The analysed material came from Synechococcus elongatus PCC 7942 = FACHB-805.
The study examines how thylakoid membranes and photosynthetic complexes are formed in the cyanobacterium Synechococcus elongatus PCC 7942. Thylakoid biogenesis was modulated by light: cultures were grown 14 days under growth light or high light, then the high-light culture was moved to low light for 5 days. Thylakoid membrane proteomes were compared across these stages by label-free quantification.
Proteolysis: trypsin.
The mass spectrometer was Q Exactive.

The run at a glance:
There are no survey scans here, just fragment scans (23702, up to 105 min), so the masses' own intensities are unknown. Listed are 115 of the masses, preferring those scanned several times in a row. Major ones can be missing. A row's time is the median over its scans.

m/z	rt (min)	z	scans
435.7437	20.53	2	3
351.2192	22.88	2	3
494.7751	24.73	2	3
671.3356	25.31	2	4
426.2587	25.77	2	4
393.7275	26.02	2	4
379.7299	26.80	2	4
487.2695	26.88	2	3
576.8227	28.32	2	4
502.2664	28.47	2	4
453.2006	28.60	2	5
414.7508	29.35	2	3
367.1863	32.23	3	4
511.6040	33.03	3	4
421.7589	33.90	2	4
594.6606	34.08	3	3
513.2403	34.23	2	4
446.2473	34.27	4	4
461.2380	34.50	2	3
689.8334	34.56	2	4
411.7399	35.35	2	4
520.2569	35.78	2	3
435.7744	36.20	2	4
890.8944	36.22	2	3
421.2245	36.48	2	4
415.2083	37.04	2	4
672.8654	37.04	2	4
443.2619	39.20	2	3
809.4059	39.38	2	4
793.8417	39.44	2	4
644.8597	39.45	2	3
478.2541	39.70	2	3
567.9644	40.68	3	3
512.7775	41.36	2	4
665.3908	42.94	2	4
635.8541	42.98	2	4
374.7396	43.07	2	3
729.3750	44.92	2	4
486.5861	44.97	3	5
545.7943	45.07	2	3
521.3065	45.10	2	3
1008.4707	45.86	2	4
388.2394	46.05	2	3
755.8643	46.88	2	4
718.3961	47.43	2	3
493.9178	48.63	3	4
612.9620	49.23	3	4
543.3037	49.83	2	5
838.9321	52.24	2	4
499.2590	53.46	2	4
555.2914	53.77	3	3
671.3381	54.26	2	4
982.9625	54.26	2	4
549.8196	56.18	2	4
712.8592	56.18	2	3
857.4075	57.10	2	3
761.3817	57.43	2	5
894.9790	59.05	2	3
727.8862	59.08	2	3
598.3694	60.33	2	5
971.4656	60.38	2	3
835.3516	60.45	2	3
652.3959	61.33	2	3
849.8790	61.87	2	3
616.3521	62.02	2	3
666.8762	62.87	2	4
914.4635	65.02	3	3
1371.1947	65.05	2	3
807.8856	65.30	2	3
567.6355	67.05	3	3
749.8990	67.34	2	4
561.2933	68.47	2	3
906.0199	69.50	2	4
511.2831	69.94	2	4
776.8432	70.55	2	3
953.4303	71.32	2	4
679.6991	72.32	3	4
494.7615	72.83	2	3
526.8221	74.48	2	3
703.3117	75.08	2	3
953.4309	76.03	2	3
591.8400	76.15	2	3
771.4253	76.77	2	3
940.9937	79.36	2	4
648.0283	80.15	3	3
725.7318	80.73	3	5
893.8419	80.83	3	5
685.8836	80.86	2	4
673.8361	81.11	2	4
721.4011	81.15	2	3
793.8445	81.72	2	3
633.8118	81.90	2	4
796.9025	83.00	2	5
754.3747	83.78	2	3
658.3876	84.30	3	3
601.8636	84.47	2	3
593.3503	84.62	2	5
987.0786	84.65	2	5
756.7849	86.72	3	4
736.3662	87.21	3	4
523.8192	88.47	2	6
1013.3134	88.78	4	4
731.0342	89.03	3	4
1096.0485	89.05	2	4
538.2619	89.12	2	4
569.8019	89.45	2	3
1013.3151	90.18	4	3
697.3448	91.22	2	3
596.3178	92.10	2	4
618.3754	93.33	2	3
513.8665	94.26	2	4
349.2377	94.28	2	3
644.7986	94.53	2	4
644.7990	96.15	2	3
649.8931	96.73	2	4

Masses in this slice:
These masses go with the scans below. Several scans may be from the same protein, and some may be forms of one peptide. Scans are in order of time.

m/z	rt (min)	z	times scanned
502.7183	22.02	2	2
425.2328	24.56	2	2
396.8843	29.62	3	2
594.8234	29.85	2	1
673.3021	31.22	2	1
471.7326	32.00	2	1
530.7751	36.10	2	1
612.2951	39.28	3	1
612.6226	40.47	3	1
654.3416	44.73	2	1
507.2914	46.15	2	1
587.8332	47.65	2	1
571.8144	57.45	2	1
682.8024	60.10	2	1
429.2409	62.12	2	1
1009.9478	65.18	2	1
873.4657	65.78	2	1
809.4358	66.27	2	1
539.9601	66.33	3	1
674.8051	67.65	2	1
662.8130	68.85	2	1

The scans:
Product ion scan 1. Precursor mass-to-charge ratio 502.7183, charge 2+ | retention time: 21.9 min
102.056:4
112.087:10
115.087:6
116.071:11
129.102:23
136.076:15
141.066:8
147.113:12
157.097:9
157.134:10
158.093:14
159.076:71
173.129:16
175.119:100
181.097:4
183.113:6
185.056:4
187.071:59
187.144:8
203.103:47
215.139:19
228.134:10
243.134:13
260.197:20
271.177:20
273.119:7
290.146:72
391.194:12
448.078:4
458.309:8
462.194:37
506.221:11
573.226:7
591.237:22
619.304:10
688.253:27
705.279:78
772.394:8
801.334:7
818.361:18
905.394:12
Assigned peaks:
y1	175.12
y2	290.15
y4	462.19
y5	591.24
y6	705.28
y7	818.36
b2	187.07
y1-NH3	158.09
y2-NH3	273.12
y5-H2O	573.23
y6-NH3	688.25
y7-NH3	801.33
a2	159.08
int(LN)	228.13
imm(E)	102.06
imm(R-NH3)	112.09
Sequence: DALNEGDDR
Conf.: 0.99
Other candidates: none close
From: Photosystem II extrinsic protein U (psbU, Q31M07)

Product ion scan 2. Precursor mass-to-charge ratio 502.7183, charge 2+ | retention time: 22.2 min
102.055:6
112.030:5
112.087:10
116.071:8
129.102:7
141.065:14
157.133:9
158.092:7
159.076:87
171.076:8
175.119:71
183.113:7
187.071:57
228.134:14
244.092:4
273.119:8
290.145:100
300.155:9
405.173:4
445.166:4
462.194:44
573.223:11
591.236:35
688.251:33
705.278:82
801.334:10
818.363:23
Same precursor as scan 1 and at about the same time. Recurring here: that scan's b2, y1, y2, y4, y5, y6 and y7.
Assigned peaks:
y1	175.12
y2	290.15
y3	405.17
y4	462.19
y5	591.24
y6	705.28
y7	818.36
b2	187.07
b3	300.16
y1-NH3	158.09
y2-NH3	273.12
y4-NH3	445.17
y5-H2O	573.22
y6-NH3	688.25
y7-NH3	801.33
a2	159.08
int(LN)	228.13
int(NE)	244.09
imm(E)	102.06
imm(R-NH3)	112.09
Sequence: DALNEGDDR
Conf.: 0.99
Other candidates: none close
From: Photosystem II extrinsic protein U (psbU, Q31M07)

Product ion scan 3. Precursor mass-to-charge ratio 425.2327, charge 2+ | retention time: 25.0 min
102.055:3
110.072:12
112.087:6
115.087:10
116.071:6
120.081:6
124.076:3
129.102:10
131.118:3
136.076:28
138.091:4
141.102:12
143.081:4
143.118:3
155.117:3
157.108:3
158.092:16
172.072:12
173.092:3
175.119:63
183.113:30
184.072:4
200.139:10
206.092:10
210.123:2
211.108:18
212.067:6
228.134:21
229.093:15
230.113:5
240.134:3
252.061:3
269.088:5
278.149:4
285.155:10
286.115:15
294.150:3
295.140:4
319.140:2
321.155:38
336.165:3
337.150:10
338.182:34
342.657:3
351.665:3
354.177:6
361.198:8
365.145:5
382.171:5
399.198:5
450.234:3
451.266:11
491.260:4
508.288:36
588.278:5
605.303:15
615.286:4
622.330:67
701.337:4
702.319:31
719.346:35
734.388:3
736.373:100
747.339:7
Assigned peaks:
y1	175.12
y2	338.18
y3	451.27
y4	508.29
y5	622.33
y6	736.37
b2	228.13
b4	399.20
y1-H2O	157.11
y1-NH3	158.09
y2-NH3	321.16
y4-NH3	491.26
y5-NH3	605.30
y6-NH3	719.35
b2-H2O	210.12
b2-NH3	211.11
b4-NH3	382.17
a2	200.14
int(NG)	172.07
int(NN)	229.09
int(NGI)	285.16
int(NNG)	286.12
imm(R-NH3)	112.09
imm(Y)	136.08
Sequence: INNGIYR
Conf.: 0.99
Other candidates: none close
From: Photosystem II extrinsic protein U (psbU, Q31M07)

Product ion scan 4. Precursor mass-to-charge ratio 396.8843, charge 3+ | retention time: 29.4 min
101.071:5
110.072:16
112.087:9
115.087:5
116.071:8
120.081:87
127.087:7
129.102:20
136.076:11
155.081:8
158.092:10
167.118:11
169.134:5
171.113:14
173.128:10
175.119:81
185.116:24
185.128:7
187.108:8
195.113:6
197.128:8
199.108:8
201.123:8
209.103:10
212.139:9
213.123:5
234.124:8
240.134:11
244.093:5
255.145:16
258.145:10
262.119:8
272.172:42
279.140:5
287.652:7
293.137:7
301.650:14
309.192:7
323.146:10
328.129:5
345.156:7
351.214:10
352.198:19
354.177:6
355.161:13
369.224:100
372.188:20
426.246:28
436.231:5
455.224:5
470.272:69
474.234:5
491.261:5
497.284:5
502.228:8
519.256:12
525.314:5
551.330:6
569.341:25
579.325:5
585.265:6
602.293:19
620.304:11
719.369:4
Assigned peaks:
y1	175.12
y2	272.17
y3	369.22
y3++	185.12
y4	470.27
y5	569.34
b2	258.15
b3	372.19
b4	519.26
b5	620.30
b6	719.37
y1-NH3	158.09
y2-NH3	255.15
y3-H2O	351.21
y3-NH3	352.20
y5-H2O	551.33
b2-H2O	240.13
b3-H2O	354.18
b3-NH3	355.16
b4-NH3	502.23
b5-H2O	602.29
b5-H2O++	301.65
a4	491.26
int(PP-CO)	167.12
int(TP-CO)	171.11
int(TV-CO)	173.13
int(PP)	195.11
int(TP)	199.11
int(TV)	201.12
int(NF-CO)	234.12
int(EN)	244.09
int(NF)	262.12
imm(R-NH3)	112.09
imm(F)	120.08
Sequence: KENFTVTPPR
Conf.: 0.99
Other candidates: none close
From: Photosystem II extrinsic protein U (psbU, Q31M07)

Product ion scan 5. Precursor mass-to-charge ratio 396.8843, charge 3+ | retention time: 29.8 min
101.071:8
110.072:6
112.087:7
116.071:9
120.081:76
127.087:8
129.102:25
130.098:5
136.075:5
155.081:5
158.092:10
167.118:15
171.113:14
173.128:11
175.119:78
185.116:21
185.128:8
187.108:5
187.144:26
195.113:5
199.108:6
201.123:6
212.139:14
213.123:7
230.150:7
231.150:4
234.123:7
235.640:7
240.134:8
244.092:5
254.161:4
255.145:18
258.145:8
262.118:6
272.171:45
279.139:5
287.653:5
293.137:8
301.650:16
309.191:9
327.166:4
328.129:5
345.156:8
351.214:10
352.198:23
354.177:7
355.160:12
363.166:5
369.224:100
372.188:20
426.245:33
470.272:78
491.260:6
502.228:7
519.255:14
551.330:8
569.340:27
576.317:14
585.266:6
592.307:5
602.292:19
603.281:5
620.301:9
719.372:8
Same precursor as scan 4 and at about the same time. The peaks in common include scan 4's b5, b6, y1, y2, y3, y3++, y4 and y5.
Assigned peaks:
y1	175.12
y2	272.17
y3	369.22
y3++	185.12
y4	470.27
y4++	235.64
y5	569.34
b2	258.15
b3	372.19
b4	519.26
b5	620.30
b6	719.37
y1-NH3	158.09
y2-H2O	254.16
y2-NH3	255.15
y3-H2O	351.21
y3-NH3	352.20
y5-H2O	551.33
b2-H2O	240.13
b3-H2O	354.18
b3-NH3	355.16
b4-NH3	502.23
b5-H2O	602.29
b5-NH3	603.28
b5-H2O++	301.65
a2	230.15
a4	491.26
a5	592.31
int(PP-CO)	167.12
int(TP-CO)	171.11
int(TV-CO)	173.13
int(PP)	195.11
int(TP)	199.11
int(TV)	201.12
int(NF-CO)	234.12
int(EN)	244.09
int(NF)	262.12
int(NFT-H2O)	345.16
int(NFT)	363.17
imm(R-NH3)	112.09
imm(F)	120.08
Sequence: KENFTVTPPR
Conf.: 0.99
Other candidates: none close
From: Photosystem II extrinsic protein U (psbU, Q31M07)

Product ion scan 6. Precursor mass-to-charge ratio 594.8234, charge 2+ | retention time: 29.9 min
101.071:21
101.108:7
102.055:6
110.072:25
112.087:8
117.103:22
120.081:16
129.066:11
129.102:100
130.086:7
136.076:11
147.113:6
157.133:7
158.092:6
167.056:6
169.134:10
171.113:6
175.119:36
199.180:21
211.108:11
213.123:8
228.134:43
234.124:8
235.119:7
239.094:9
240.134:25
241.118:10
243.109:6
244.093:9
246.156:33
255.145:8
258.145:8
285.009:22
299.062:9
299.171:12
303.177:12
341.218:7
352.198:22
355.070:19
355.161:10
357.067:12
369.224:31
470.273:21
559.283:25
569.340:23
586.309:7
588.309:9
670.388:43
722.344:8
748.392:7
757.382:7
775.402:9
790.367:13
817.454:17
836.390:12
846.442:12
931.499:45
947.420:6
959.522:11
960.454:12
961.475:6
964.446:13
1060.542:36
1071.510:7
The same neutral mass as scan 4, in a different charge state and at about the same time. The peaks in common include scan 4's b2, y1, y3, y4 and y5.
Assigned peaks:
y1	175.12
y3	369.22
y4	470.27
y5	569.34
y6	670.39
y7	817.45
y8	931.50
y9	1060.54
b2	258.15
y1-NH3	158.09
y2-NH3	255.15
y3-NH3	352.20
b2-H2O	240.13
b2-NH3	241.12
b3-NH3	355.16
a1	101.11
p-NH3++	586.31
imm(E)	102.06
imm(R-NH3)	112.09
imm(F)	120.08
Sequence: KENFTVTPPR
Conf.: 0.99
Other candidates: none close
From: Photosystem II extrinsic protein U (psbU, Q31M07)

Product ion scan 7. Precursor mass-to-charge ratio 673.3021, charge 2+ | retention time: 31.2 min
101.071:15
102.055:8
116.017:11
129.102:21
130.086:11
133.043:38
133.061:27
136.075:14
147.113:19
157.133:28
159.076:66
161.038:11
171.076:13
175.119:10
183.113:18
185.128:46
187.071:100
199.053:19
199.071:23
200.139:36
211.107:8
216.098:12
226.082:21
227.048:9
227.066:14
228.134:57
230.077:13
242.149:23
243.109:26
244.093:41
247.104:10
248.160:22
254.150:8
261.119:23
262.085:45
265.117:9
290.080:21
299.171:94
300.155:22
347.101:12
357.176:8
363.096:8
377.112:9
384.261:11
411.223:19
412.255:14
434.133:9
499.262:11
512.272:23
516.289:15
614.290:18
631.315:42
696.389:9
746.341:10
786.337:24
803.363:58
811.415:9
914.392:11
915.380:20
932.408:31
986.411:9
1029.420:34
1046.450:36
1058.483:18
Relative to scan 1, this peptide measures about 341.17 Da heavier. Shared peaks include scan 1's b2. Shifted by that mass: scan 1's y1 to 516.29 (y4 here), y2 to 631.32 (y5 here), y4 to 803.36 (y7 here), y5 to 932.41 (y8 here), y6 to 1046.45 (y9 here).
Assigned peaks:
y1	133.06
y2	247.10
y4	516.29
y5	631.32
y6	746.34
y7	803.36
y8	932.41
y9	1046.45
b2	187.07
b3	300.16
b9	986.41
y2-NH3	230.08
y4-NH3	499.26
y5-NH3	614.29
y7-NH3	786.34
y8-H2O	914.39
y8-NH3	915.38
y9-NH3	1029.42
a2	159.08
int(ALN)	299.17
int(LNE)	357.18
imm(E)	102.06
Sequence: DALNEGDDRINN
Conf.: 0.99
Other candidates: none close
From: Photosystem II extrinsic protein U (psbU, Q31M07)

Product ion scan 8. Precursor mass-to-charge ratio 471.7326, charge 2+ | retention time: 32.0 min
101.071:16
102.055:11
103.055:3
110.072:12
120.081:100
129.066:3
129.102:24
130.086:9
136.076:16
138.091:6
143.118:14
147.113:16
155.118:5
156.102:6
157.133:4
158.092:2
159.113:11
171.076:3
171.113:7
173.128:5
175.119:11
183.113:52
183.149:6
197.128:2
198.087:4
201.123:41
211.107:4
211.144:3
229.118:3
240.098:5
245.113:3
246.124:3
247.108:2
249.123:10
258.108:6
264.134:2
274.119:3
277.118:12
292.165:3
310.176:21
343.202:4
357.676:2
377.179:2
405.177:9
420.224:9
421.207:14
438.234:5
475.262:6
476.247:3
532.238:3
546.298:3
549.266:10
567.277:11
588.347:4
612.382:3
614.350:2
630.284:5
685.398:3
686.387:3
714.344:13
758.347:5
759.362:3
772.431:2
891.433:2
Assigned peaks:
y1	147.11
y2	310.18
y3	438.23
y4	567.28
y5	714.34
y5++	357.68
b2	229.12
y1-H2O	129.10
y1-NH3	130.09
y2-H2O	292.17
y3-H2O	420.22
y3-NH3	421.21
y4-H2O	549.27
b2-H2O	211.11
a1	102.06
a2	201.12
int(EQ-H2O)	240.10
int(FE-CO)	249.12
int(EQ)	258.11
int(FE)	277.12
int(FEQ)	405.18
imm(Q)	101.07
imm(F)	120.08
imm(Y)	136.08
Sequence: EVFEQYK
Conf.: 0.98
Other candidates: none close
From: Photosystem II extrinsic protein U (psbU, Q31M07)

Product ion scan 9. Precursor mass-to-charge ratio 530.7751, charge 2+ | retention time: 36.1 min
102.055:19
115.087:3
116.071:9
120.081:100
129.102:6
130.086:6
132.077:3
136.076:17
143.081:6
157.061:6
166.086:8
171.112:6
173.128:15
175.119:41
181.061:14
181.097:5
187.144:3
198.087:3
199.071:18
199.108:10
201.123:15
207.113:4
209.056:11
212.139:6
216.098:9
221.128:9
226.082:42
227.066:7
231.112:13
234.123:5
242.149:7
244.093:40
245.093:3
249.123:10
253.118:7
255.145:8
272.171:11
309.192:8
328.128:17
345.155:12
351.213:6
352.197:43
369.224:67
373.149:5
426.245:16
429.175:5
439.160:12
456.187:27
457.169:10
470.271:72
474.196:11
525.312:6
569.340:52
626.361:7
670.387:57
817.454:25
Compared with scan 4, this peptide measures about 128.10 Da lighter. Shared peaks include scan 4's y1, y2, y3, y4 and y5. Moved by the same mass: scan 4's b3 to 244.09 (b2 here).
Assigned peaks:
y1	175.12
y2	272.17
y3	369.22
y4	470.27
y5	569.34
y6	670.39
y7	817.45
b2	244.09
y2-NH3	255.15
y3-H2O	351.21
y3-NH3	352.20
b2-H2O	226.08
b2-NH3	227.07
b3-H2O	373.15
b4-H2O	474.20
a1	102.06
a2	216.10
int(TP-CO)	171.11
int(TV-CO)	173.13
int(TP-H2O)	181.10
int(TP)	199.11
int(TV)	201.12
int(FT-CO)	221.13
int(FT-H2O)	231.11
int(FT)	249.12
imm(F)	120.08
Sequence: ENFTVTPPR
Conf.: 0.99
Other candidates: none close
From: Photosystem II extrinsic protein U (psbU, Q31M07)

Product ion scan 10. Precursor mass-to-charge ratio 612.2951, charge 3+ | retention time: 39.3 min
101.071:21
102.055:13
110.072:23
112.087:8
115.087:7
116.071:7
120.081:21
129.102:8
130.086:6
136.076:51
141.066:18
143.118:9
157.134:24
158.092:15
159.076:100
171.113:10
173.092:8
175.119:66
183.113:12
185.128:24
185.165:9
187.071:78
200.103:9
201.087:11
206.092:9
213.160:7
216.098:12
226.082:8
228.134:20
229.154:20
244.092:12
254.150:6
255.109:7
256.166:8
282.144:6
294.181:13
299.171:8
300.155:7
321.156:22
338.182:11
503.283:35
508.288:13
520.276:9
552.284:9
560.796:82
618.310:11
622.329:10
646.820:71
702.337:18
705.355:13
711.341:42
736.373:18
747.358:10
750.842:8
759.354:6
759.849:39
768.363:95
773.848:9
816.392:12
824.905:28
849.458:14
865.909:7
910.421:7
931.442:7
Compared with scan 7, this peptide measures about 489.27 Da heavier. Shared peaks include that scan's b2 and b3. Moved by the same mass: that scan's y1 to 622.33 (y5 here), y2 to 736.37 (y6 here).
Assigned peaks:
y1	175.12
y2	338.18
y4	508.29
y5	622.33
y6	736.37
y7	849.46
y8++	503.28
y9++	560.80
y10++	618.31
y11++	646.82
y12++	711.34
y13++	768.36
y14++	824.91
b2	187.07
b3	300.16
y1-NH3	158.09
y2-NH3	321.16
y9-NH3++	552.28
y12-H2O++	702.34
y13-H2O++	759.35
y13-NH3++	759.85
y14-NH3++	816.39
b3-H2O	282.14
a2	159.08
int(GI-CO)	143.12
int(AL-CO)	157.13
int(GI)	171.11
int(AL)	185.13
int(NE-CO)	216.10
int(NE-H2O)	226.08
int(LN)	228.13
int(NE)	244.09
int(ALN)	299.17
imm(E)	102.06
imm(R-NH3)	112.09
imm(Y)	136.08
Sequence: DALNEGDDRINNGIYR
Conf.: 0.99
Other candidates: none close
From: Photosystem II extrinsic protein U (psbU, Q31M07)

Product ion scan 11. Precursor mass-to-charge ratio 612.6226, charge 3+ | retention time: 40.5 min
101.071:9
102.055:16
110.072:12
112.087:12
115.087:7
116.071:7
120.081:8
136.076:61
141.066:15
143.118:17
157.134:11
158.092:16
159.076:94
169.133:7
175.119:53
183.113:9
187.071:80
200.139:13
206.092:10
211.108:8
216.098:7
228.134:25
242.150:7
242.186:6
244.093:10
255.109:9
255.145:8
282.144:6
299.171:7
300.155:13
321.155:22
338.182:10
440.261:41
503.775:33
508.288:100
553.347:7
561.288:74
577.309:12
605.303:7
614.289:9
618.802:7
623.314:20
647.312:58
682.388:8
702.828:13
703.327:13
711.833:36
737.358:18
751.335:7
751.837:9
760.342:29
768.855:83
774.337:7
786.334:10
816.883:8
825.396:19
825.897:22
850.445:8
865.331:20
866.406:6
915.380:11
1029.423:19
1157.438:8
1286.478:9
Compared with scan 10, the neutral mass is about 0.98 Da heavier. Recurring here: scan 10's b2, b3, y1, y2 and y4. Shifted by that mass, divided by the ion's charge: that scan's y5 to 623.31, y6 to 737.36, y7 to 850.45, y8++ to 503.78, y9++ to 561.29.
Assigned peaks:
y1	175.12
y2	338.18
y4	508.29
y5	623.31
y6	737.36
y7	850.45
y8++	503.78
y9++	561.29
y10++	618.80
y11++	647.31
y12++	711.83
y13++	768.86
y14++	825.40
b2	187.07
b3	300.16
y1-NH3	158.09
y2-NH3	321.16
y12-H2O++	702.83
y12-NH3++	703.33
y13-NH3++	760.34
y14-NH3++	816.88
b3-H2O	282.14
a2	159.08
int(LN-CO)	200.14
int(NE-CO)	216.10
int(LN)	228.13
int(NE)	244.09
int(ALN)	299.17
imm(E)	102.06
imm(R-NH3)	112.09
imm(Y)	136.08
y14++ iso1	825.90
Sequence: DALNEGDDRINN[+0.9840]GIYR
Conf.: 0.99
Other candidates: none close
From: Photosystem II extrinsic protein U (psbU, Q31M07)

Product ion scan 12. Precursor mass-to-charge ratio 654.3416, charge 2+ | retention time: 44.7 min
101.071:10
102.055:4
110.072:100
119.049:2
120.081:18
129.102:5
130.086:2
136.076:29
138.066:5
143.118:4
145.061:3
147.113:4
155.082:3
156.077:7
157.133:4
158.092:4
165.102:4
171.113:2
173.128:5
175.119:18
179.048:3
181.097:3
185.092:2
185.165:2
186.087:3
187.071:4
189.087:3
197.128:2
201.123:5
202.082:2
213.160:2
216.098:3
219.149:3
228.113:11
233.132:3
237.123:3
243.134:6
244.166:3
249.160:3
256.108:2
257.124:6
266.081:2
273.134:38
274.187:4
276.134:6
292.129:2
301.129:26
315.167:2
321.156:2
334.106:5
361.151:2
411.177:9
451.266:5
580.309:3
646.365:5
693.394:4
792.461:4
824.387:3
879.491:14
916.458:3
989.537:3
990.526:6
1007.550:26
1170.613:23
Assigned peaks:
y1	175.12
y3	451.27
y4	580.31
y5	693.39
y6	792.46
y7	879.49
y8	1007.55
y9	1170.61
b2	301.13
y1-NH3	158.09
y2-NH3	321.16
y8-H2O	989.54
y8-NH3	990.53
b3-H2O	411.18
a2	273.13
int(VL-CO)	185.17
int(VL)	213.16
int(QS)	216.10
int(LE)	243.13
int(YQ)	292.13
int(QSV)	315.17
imm(Q)	101.07
imm(E)	102.06
imm(H)	110.07
imm(Y)	136.08
Sequence: HYQSVLELYR
Conf.: 0.99
Other candidates: none close
From: Methyltransferase type 11 domain-containing protein (Synpcc7942_2033, Q31LK6)

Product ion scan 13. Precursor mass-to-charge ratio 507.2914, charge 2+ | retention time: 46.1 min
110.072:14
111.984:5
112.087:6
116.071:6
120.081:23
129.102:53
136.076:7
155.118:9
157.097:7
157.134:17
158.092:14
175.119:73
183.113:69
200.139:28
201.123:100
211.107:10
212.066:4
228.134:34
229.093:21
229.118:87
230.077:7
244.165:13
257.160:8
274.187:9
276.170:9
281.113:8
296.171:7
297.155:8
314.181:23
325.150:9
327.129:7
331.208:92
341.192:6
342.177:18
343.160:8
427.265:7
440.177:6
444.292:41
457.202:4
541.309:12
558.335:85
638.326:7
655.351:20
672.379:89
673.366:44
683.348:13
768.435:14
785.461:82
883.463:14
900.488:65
Assigned peaks:
y1	175.12
y2	274.19
y3	331.21
y4	444.29
y5	558.34
y6	672.38
y7	785.46
y8	900.49
b2	229.12
y1-NH3	158.09
y2-NH3	257.16
y3-NH3	314.18
y4-NH3	427.27
y5-NH3	541.31
y6-NH3	655.35
y7-NH3	768.44
y8-NH3	883.46
b2-H2O	211.11
a2	201.12
int(GV-CO)	129.10
int(GV)	157.10
int(LN-CO)	200.14
int(LN)	228.13
int(NN)	229.09
int(LNN)	342.18
int(DLN)	343.16
int(DLNN)	457.20
imm(R-NH3)	112.09
Sequence: LDLNNIGVR
Conf.: 0.99
Other candidates: none close
From: Photosystem II extrinsic protein U (psbU, Q31M07)

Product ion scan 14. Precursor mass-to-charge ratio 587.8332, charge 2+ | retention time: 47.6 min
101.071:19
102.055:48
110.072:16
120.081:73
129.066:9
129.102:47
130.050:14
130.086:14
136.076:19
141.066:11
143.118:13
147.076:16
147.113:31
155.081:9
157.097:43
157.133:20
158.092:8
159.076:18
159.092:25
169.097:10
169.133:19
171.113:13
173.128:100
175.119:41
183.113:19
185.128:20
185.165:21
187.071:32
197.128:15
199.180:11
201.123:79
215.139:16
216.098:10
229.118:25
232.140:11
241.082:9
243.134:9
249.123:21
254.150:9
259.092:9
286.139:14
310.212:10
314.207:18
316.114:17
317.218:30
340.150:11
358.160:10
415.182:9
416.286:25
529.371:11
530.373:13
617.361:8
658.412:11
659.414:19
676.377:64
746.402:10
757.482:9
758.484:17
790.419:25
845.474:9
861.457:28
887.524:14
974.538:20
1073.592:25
Assigned peaks:
y1	175.12
y2	232.14
y6	676.38
y7	790.42
y8	861.46
y9	974.54
b2	201.12
b3	314.21
y1-NH3	158.09
b2-H2O	183.11
a2	173.13
imm(Y)	136.08
Sequence: SILANPAYLGR
Conf.: 0.99
Other candidates: none close
From: Amino acid ABC transporter, permease protein, 3-TM region, His/Glu/Gln/Arg/opine (Synpcc7942_0248, Q31RN9)

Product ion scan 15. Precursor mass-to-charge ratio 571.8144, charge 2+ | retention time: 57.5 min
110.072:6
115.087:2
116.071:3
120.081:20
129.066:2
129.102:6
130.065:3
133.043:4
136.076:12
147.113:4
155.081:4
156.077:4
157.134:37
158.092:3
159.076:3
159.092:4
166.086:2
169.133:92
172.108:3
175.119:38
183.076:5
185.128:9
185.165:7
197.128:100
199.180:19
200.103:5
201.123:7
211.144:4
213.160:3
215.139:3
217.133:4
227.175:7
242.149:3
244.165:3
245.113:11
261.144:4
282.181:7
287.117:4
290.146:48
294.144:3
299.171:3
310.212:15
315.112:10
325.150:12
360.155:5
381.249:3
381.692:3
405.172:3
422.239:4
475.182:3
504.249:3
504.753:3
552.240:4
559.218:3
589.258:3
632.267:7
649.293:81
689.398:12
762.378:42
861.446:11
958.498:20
Assigned peaks:
y1	175.12
y2	290.15
y3	405.17
y4	552.24
y5	649.29
y5++	325.15
y6	762.38
y6++	381.69
y7	861.45
y8	958.50
b2	185.13
b3	282.18
b4	381.25
y1-NH3	158.09
y5-NH3	632.27
a2	157.13
int(PV-CO)	169.13
int(VL-CO)	185.17
int(PV)	197.13
int(LP)	211.14
int(VL)	213.16
int(LPV)	310.21
int(PFD)	360.16
int(PFDD)	475.18
imm(F)	120.08
Sequence: ALPVLPFDDR
Conf.: 0.99
Other candidates: none close
From: Methyltransferase type 11 domain-containing protein (Synpcc7942_2033, Q31LK6)

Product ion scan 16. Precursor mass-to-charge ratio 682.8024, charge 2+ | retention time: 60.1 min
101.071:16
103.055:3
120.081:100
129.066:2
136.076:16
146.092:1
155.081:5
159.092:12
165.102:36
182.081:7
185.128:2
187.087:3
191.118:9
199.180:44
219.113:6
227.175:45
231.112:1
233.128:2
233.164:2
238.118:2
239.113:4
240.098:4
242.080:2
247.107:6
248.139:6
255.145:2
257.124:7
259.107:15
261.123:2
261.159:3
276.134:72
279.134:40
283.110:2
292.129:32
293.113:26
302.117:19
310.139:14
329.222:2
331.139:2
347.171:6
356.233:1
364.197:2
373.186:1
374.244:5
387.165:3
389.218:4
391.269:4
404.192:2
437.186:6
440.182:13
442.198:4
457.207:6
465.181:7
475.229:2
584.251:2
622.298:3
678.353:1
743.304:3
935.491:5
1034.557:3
Assigned peaks:
y1	182.08
y2	279.13
y3	442.20
y6	743.30
b2	219.11
b3	347.17
b4	475.23
b5	622.30
y2-H2O	261.12
a2	191.12
int(PGM[+15.9949])	302.12
int(QFP)	373.19
int(FQQ)	404.19
int(PGM[+15.9949]Y)	465.18
imm(Q)	101.07
imm(F)	120.08
imm(Y)	136.08
Sequence: AFQQFPGM[+15.9949]YPY
Conf.: 0.85
Other candidates: none close
From: Photosystem II extrinsic protein U (psbU, Q31M07)

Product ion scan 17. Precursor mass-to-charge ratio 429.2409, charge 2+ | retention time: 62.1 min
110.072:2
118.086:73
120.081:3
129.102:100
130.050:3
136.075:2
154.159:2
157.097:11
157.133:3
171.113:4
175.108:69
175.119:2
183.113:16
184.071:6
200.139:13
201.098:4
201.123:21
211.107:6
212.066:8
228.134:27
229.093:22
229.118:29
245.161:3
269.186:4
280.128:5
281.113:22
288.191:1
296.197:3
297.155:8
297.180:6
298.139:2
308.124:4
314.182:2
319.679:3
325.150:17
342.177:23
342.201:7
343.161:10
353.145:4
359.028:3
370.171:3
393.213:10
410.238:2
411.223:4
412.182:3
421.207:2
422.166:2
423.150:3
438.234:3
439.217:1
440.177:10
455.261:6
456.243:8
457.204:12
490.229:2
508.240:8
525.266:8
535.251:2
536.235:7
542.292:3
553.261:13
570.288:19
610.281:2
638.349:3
Relative to scan 13, this peptide measures about 156.10 Da lighter. Shared peaks include that scan's b2. Moved by the same mass: scan 13's y2 to 118.09 (y1 here), y3 to 175.11 (y2 here), y4 to 288.19 (y3 here).
Assigned peaks:
y1	118.09
y2	175.11
y3	288.19
b2	229.12
b3	342.20
b4	456.24
b5	570.29
y2-H2O	157.10
b2-H2O	211.11
b4-H2O	438.23
b4-NH3	439.22
b5-NH3	553.26
a2	201.12
a5	542.29
int(LNN)	342.18
int(DLN)	343.16
int(LNNI)	455.26
int(DLNN)	457.20
Sequence: LDLNNIGV
Conf.: 0.99
Other candidates: none close
From: Photosystem II extrinsic protein U (psbU, Q31M07)

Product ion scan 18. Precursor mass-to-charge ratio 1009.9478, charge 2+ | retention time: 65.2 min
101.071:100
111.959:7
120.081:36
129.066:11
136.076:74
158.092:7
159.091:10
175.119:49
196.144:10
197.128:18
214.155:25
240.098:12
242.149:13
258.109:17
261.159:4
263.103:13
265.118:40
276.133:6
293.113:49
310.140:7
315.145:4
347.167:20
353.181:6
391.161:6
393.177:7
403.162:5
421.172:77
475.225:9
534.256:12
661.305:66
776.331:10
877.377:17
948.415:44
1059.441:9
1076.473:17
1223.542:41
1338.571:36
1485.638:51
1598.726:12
Assigned peaks:
y1	175.12
y3	347.17
y4	475.23
y5	661.31
y6	776.33
y7	877.38
y8	948.42
y9	1076.47
y10	1223.54
y11	1338.57
y12	1485.64
y13	1598.73
b2	293.11
b3	421.17
b4	534.26
y1-NH3	158.09
y9-NH3	1059.44
b3-H2O	403.16
a2	265.12
a3	393.18
int(QI-CO)	214.16
int(EQ-H2O)	240.10
int(QI)	242.15
int(EQ)	258.11
int(IF)	261.16
int(FD)	263.10
int(FQ)	276.13
int(WQ)	315.15
int(DFQ)	391.16
imm(Q)	101.07
imm(F)	120.08
imm(Y)	136.08
imm(W)	159.09
Sequence: YEQIFDFQATDWQGDR
Conf.: 0.99
Other candidates: none close
From: Methyltransferase type 11 domain-containing protein (Synpcc7942_2033, Q31LK6)

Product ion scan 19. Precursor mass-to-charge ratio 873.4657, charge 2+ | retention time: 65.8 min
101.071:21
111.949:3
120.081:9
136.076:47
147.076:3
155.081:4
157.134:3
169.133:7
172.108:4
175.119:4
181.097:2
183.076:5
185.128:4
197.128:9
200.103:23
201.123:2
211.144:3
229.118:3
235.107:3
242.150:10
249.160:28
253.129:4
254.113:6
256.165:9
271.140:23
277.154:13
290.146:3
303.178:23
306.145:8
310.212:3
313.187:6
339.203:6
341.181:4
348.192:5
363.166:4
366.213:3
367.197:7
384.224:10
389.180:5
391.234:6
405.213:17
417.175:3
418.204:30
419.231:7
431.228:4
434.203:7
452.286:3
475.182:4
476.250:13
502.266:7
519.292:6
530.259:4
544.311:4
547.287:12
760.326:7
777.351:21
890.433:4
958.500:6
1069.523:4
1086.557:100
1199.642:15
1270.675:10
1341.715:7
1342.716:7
Assigned peaks:
y1	147.08
y2	303.18
y3	418.20
y6	777.35
y7	890.43
y9	1086.56
y10	1199.64
y11	1270.68
y12	1341.72
b2	277.15
b3	405.21
b4	476.25
b5	547.29
y6-NH3	760.33
y9-NH3	1069.52
b5-NH3	530.26
a2	249.16
a5	519.29
int(AL-CO)	157.13
int(PV-CO)	169.13
int(QA-CO)	172.11
int(AL)	185.13
int(PV)	197.13
int(QA)	200.10
int(LP)	211.14
int(IQ)	242.15
int(AAL)	256.17
int(QAA)	271.14
int(LPV)	310.21
int(IQA)	313.19
int(IQAA)	384.22
int(PFDD)	475.18
imm(Q)	101.07
imm(F)	120.08
imm(Y)	136.08
y12 iso1	1342.72
Sequence: YIQAALPVLPFDDRQ
Conf.: 0.99
Other candidates: none close
From: Methyltransferase type 11 domain-containing protein (Synpcc7942_2033, Q31LK6)

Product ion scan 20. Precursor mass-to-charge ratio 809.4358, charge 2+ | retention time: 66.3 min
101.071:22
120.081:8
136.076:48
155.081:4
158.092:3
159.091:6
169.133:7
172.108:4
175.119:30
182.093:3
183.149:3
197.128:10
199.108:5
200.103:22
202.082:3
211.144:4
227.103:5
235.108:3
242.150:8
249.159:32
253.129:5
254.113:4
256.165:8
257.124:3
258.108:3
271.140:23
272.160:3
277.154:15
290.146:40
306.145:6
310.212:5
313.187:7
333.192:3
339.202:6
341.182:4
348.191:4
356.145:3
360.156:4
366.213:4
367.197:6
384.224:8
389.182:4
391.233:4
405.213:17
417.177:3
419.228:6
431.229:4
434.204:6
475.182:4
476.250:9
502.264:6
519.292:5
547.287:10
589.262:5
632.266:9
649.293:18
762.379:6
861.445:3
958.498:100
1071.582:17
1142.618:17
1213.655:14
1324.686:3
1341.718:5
Relative to scan 19, the neutral mass is about 128.06 Da lighter. Shared peaks include that scan's b2, b3, b4 and b5. Moved by the same mass: that scan's y2 to 175.12 (y1 here), y3 to 290.15 (y2 here), y6 to 649.29 (y5 here), y7 to 762.38 (y6 here), y9 to 958.50 (y8 here).
Assigned peaks:
y1	175.12
y2	290.15
y5	649.29
y6	762.38
y7	861.45
y7++	431.23
y8	958.50
y9	1071.58
y10	1142.62
y11	1213.66
y12	1341.72
b2	277.15
b3	405.21
b4	476.25
b5	547.29
y1-NH3	158.09
y5-NH3	632.27
y12-NH3	1324.69
a2	249.16
a5	519.29
int(PV-CO)	169.13
int(QA-CO)	172.11
int(LP-CO)	183.15
int(PV)	197.13
int(QA)	200.10
int(LP)	211.14
int(IQ)	242.15
int(AAL)	256.17
int(QAA)	271.14
int(LPV)	310.21
int(IQA)	313.19
int(PFD)	360.16
int(IQAA)	384.22
int(PFDD)	475.18
imm(Q)	101.07
imm(F)	120.08
imm(Y)	136.08
Sequence: YIQAALPVLPFDDR
Conf.: 0.99
Other candidates: none close
From: Methyltransferase type 11 domain-containing protein (Synpcc7942_2033, Q31LK6)

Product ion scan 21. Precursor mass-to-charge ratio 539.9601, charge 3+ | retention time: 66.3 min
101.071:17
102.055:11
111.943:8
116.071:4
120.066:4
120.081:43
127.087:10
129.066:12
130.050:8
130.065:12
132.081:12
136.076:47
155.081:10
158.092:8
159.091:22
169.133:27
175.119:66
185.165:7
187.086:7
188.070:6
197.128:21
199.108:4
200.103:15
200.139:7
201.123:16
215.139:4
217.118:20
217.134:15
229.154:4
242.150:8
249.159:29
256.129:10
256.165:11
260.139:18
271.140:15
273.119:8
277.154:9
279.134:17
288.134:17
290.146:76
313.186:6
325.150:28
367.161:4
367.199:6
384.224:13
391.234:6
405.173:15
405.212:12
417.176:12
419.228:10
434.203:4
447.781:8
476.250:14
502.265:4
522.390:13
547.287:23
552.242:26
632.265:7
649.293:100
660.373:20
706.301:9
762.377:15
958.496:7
The same neutral mass as scan 20, at another charge and at about the same time. Shared peaks include that scan's b3, b4, b5, y1, y2, y5, y6 and y8.
Assigned peaks:
y1	175.12
y2	290.15
y3	405.17
y4	552.24
y5	649.29
y5++	325.15
y6	762.38
y8	958.50
b2	277.15
b3	405.21
b4	476.25
b5	547.29
b6	660.37
y1-NH3	158.09
y2-NH3	273.12
y5-NH3	632.27
a2	249.16
int(PV-CO)	169.13
int(PV)	197.13
int(QA)	200.10
int(IQ)	242.15
int(AAL)	256.17
int(QAA)	271.14
int(IQA)	313.19
int(IQAA)	384.22
imm(Q)	101.07
imm(F)	120.08
imm(Y)	136.08
Sequence: YIQAALPVLPFDDR
Conf.: 0.99
Other candidates: none close
From: Methyltransferase type 11 domain-containing protein (Synpcc7942_2033, Q31LK6)

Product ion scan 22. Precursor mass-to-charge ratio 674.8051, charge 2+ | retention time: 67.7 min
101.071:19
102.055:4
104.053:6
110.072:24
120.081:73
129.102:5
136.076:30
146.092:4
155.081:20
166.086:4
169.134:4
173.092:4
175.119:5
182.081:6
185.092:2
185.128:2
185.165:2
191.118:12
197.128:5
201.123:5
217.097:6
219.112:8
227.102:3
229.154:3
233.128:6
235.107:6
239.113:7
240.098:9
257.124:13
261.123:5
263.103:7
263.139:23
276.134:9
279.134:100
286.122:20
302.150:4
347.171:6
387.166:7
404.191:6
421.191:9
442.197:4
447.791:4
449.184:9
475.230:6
Compared with scan 16, the neutral mass is about 15.99 Da lighter. The peaks in common include scan 16's b2, b3, b4, y1, y2 and y3.
Assigned peaks:
y1	182.08
y2	279.13
y3	442.20
b2	219.11
b3	347.17
b4	475.23
y2-H2O	261.12
a2	191.12
int(PG)	155.08
int(QQ)	257.12
int(FQ)	276.13
int(PGM)	286.12
int(FPG)	302.15
int(FQQ)	404.19
int(PGMY)	449.18
imm(Q)	101.07
imm(M)	104.05
imm(F)	120.08
imm(Y)	136.08
Sequence: AFQQFPGMYPY
Conf.: 0.99
Other candidates: none close
From: Photosystem II extrinsic protein U (psbU, Q31M07)

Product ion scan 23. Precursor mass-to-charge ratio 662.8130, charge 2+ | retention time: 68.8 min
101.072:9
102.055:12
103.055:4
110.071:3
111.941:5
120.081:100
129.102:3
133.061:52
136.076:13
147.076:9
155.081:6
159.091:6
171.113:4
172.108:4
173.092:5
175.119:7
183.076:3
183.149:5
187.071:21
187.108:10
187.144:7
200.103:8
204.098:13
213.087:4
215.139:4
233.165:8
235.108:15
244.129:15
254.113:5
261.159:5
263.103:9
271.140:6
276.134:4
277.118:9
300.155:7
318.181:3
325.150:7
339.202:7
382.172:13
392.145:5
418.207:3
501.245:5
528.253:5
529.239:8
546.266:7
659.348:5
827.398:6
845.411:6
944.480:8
Assigned peaks:
y1	133.06
y2	204.10
b2	200.10
b3	271.14
b6	546.27
b7	659.35
b9	845.41
y2-NH3	187.07
b2-NH3	183.08
b3-NH3	254.11
b4-NH3	325.15
b5-NH3	382.17
b6-H2O	528.25
b6-NH3	529.24
b9-H2O	827.40
a1	101.07
a2	172.11
int(FL-CO)	233.17
int(DF-CO)	235.11
int(FL)	261.16
int(DF)	263.10
int(AGF)	276.13
int(FE)	277.12
int(LAD)	300.16
int(GFL)	318.18
int(DFE)	392.15
imm(E)	102.06
imm(F)	120.08
Sequence: QAAAGFLADFEAN
Conf.: 0.99
Other candidates: none close
From: Methyltransferase type 11 domain-containing protein (Synpcc7942_2033, Q31LK6)

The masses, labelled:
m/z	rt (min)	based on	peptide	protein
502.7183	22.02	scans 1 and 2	DALNEGDDR	psbU
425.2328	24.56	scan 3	INNGIYR	psbU
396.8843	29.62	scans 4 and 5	KENFTVTPPR	psbU
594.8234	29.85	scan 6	KENFTVTPPR	psbU
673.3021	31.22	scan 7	DALNEGDDRINN	psbU
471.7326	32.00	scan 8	EVFEQYK	psbU
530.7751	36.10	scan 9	ENFTVTPPR	psbU
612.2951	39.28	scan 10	DALNEGDDRINNGIYR	psbU
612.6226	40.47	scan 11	DALNEGDDRINN[+0.9840]GIYR	psbU
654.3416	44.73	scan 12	HYQSVLELYR	Methyltransferase type 11 domain-containing protein (Q31LK6)
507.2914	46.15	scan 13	LDLNNIGVR	psbU
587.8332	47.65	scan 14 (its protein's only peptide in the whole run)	SILANPAYLGR	Amino acid ABC transporter, permease protein, 3-TM region, His/Glu/Gln/Arg/opine (Q31RN9) (rests on one peptide)
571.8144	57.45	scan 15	ALPVLPFDDR	Methyltransferase type 11 domain-containing protein (Q31LK6)
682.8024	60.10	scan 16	AFQQFPGM[+15.9949]YPY	psbU
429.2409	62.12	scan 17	LDLNNIGV	psbU
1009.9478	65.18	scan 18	YEQIFDFQATDWQGDR	Methyltransferase type 11 domain-containing protein (Q31LK6)
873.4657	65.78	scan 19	YIQAALPVLPFDDRQ	Methyltransferase type 11 domain-containing protein (Q31LK6)
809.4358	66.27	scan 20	YIQAALPVLPFDDR	Methyltransferase type 11 domain-containing protein (Q31LK6)
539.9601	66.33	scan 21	YIQAALPVLPFDDR	Methyltransferase type 11 domain-containing protein (Q31LK6)
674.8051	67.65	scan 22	AFQQFPGMYPY	psbU
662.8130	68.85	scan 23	QAAAGFLADFEAN	Methyltransferase type 11 domain-containing protein (Q31LK6)

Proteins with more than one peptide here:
- Scans 1, 2, 3, 4, 5, 6, 7, 8, 9, 10, 11, 13, 16, 17 and 22: 10 peptides of Photosystem II extrinsic protein U (psbU, Q31M07). These scans cover residues 58-77 and 105-136 of its 136 residues.
- Scans 12, 15, 18, 19, 20, 21 and 23: 6 peptides of Methyltransferase type 11 domain-containing protein (Synpcc7942_2033, Q31LK6). These scans cover residues 19-34, 108-120, 124-138 and 162-171 of its 230 residues.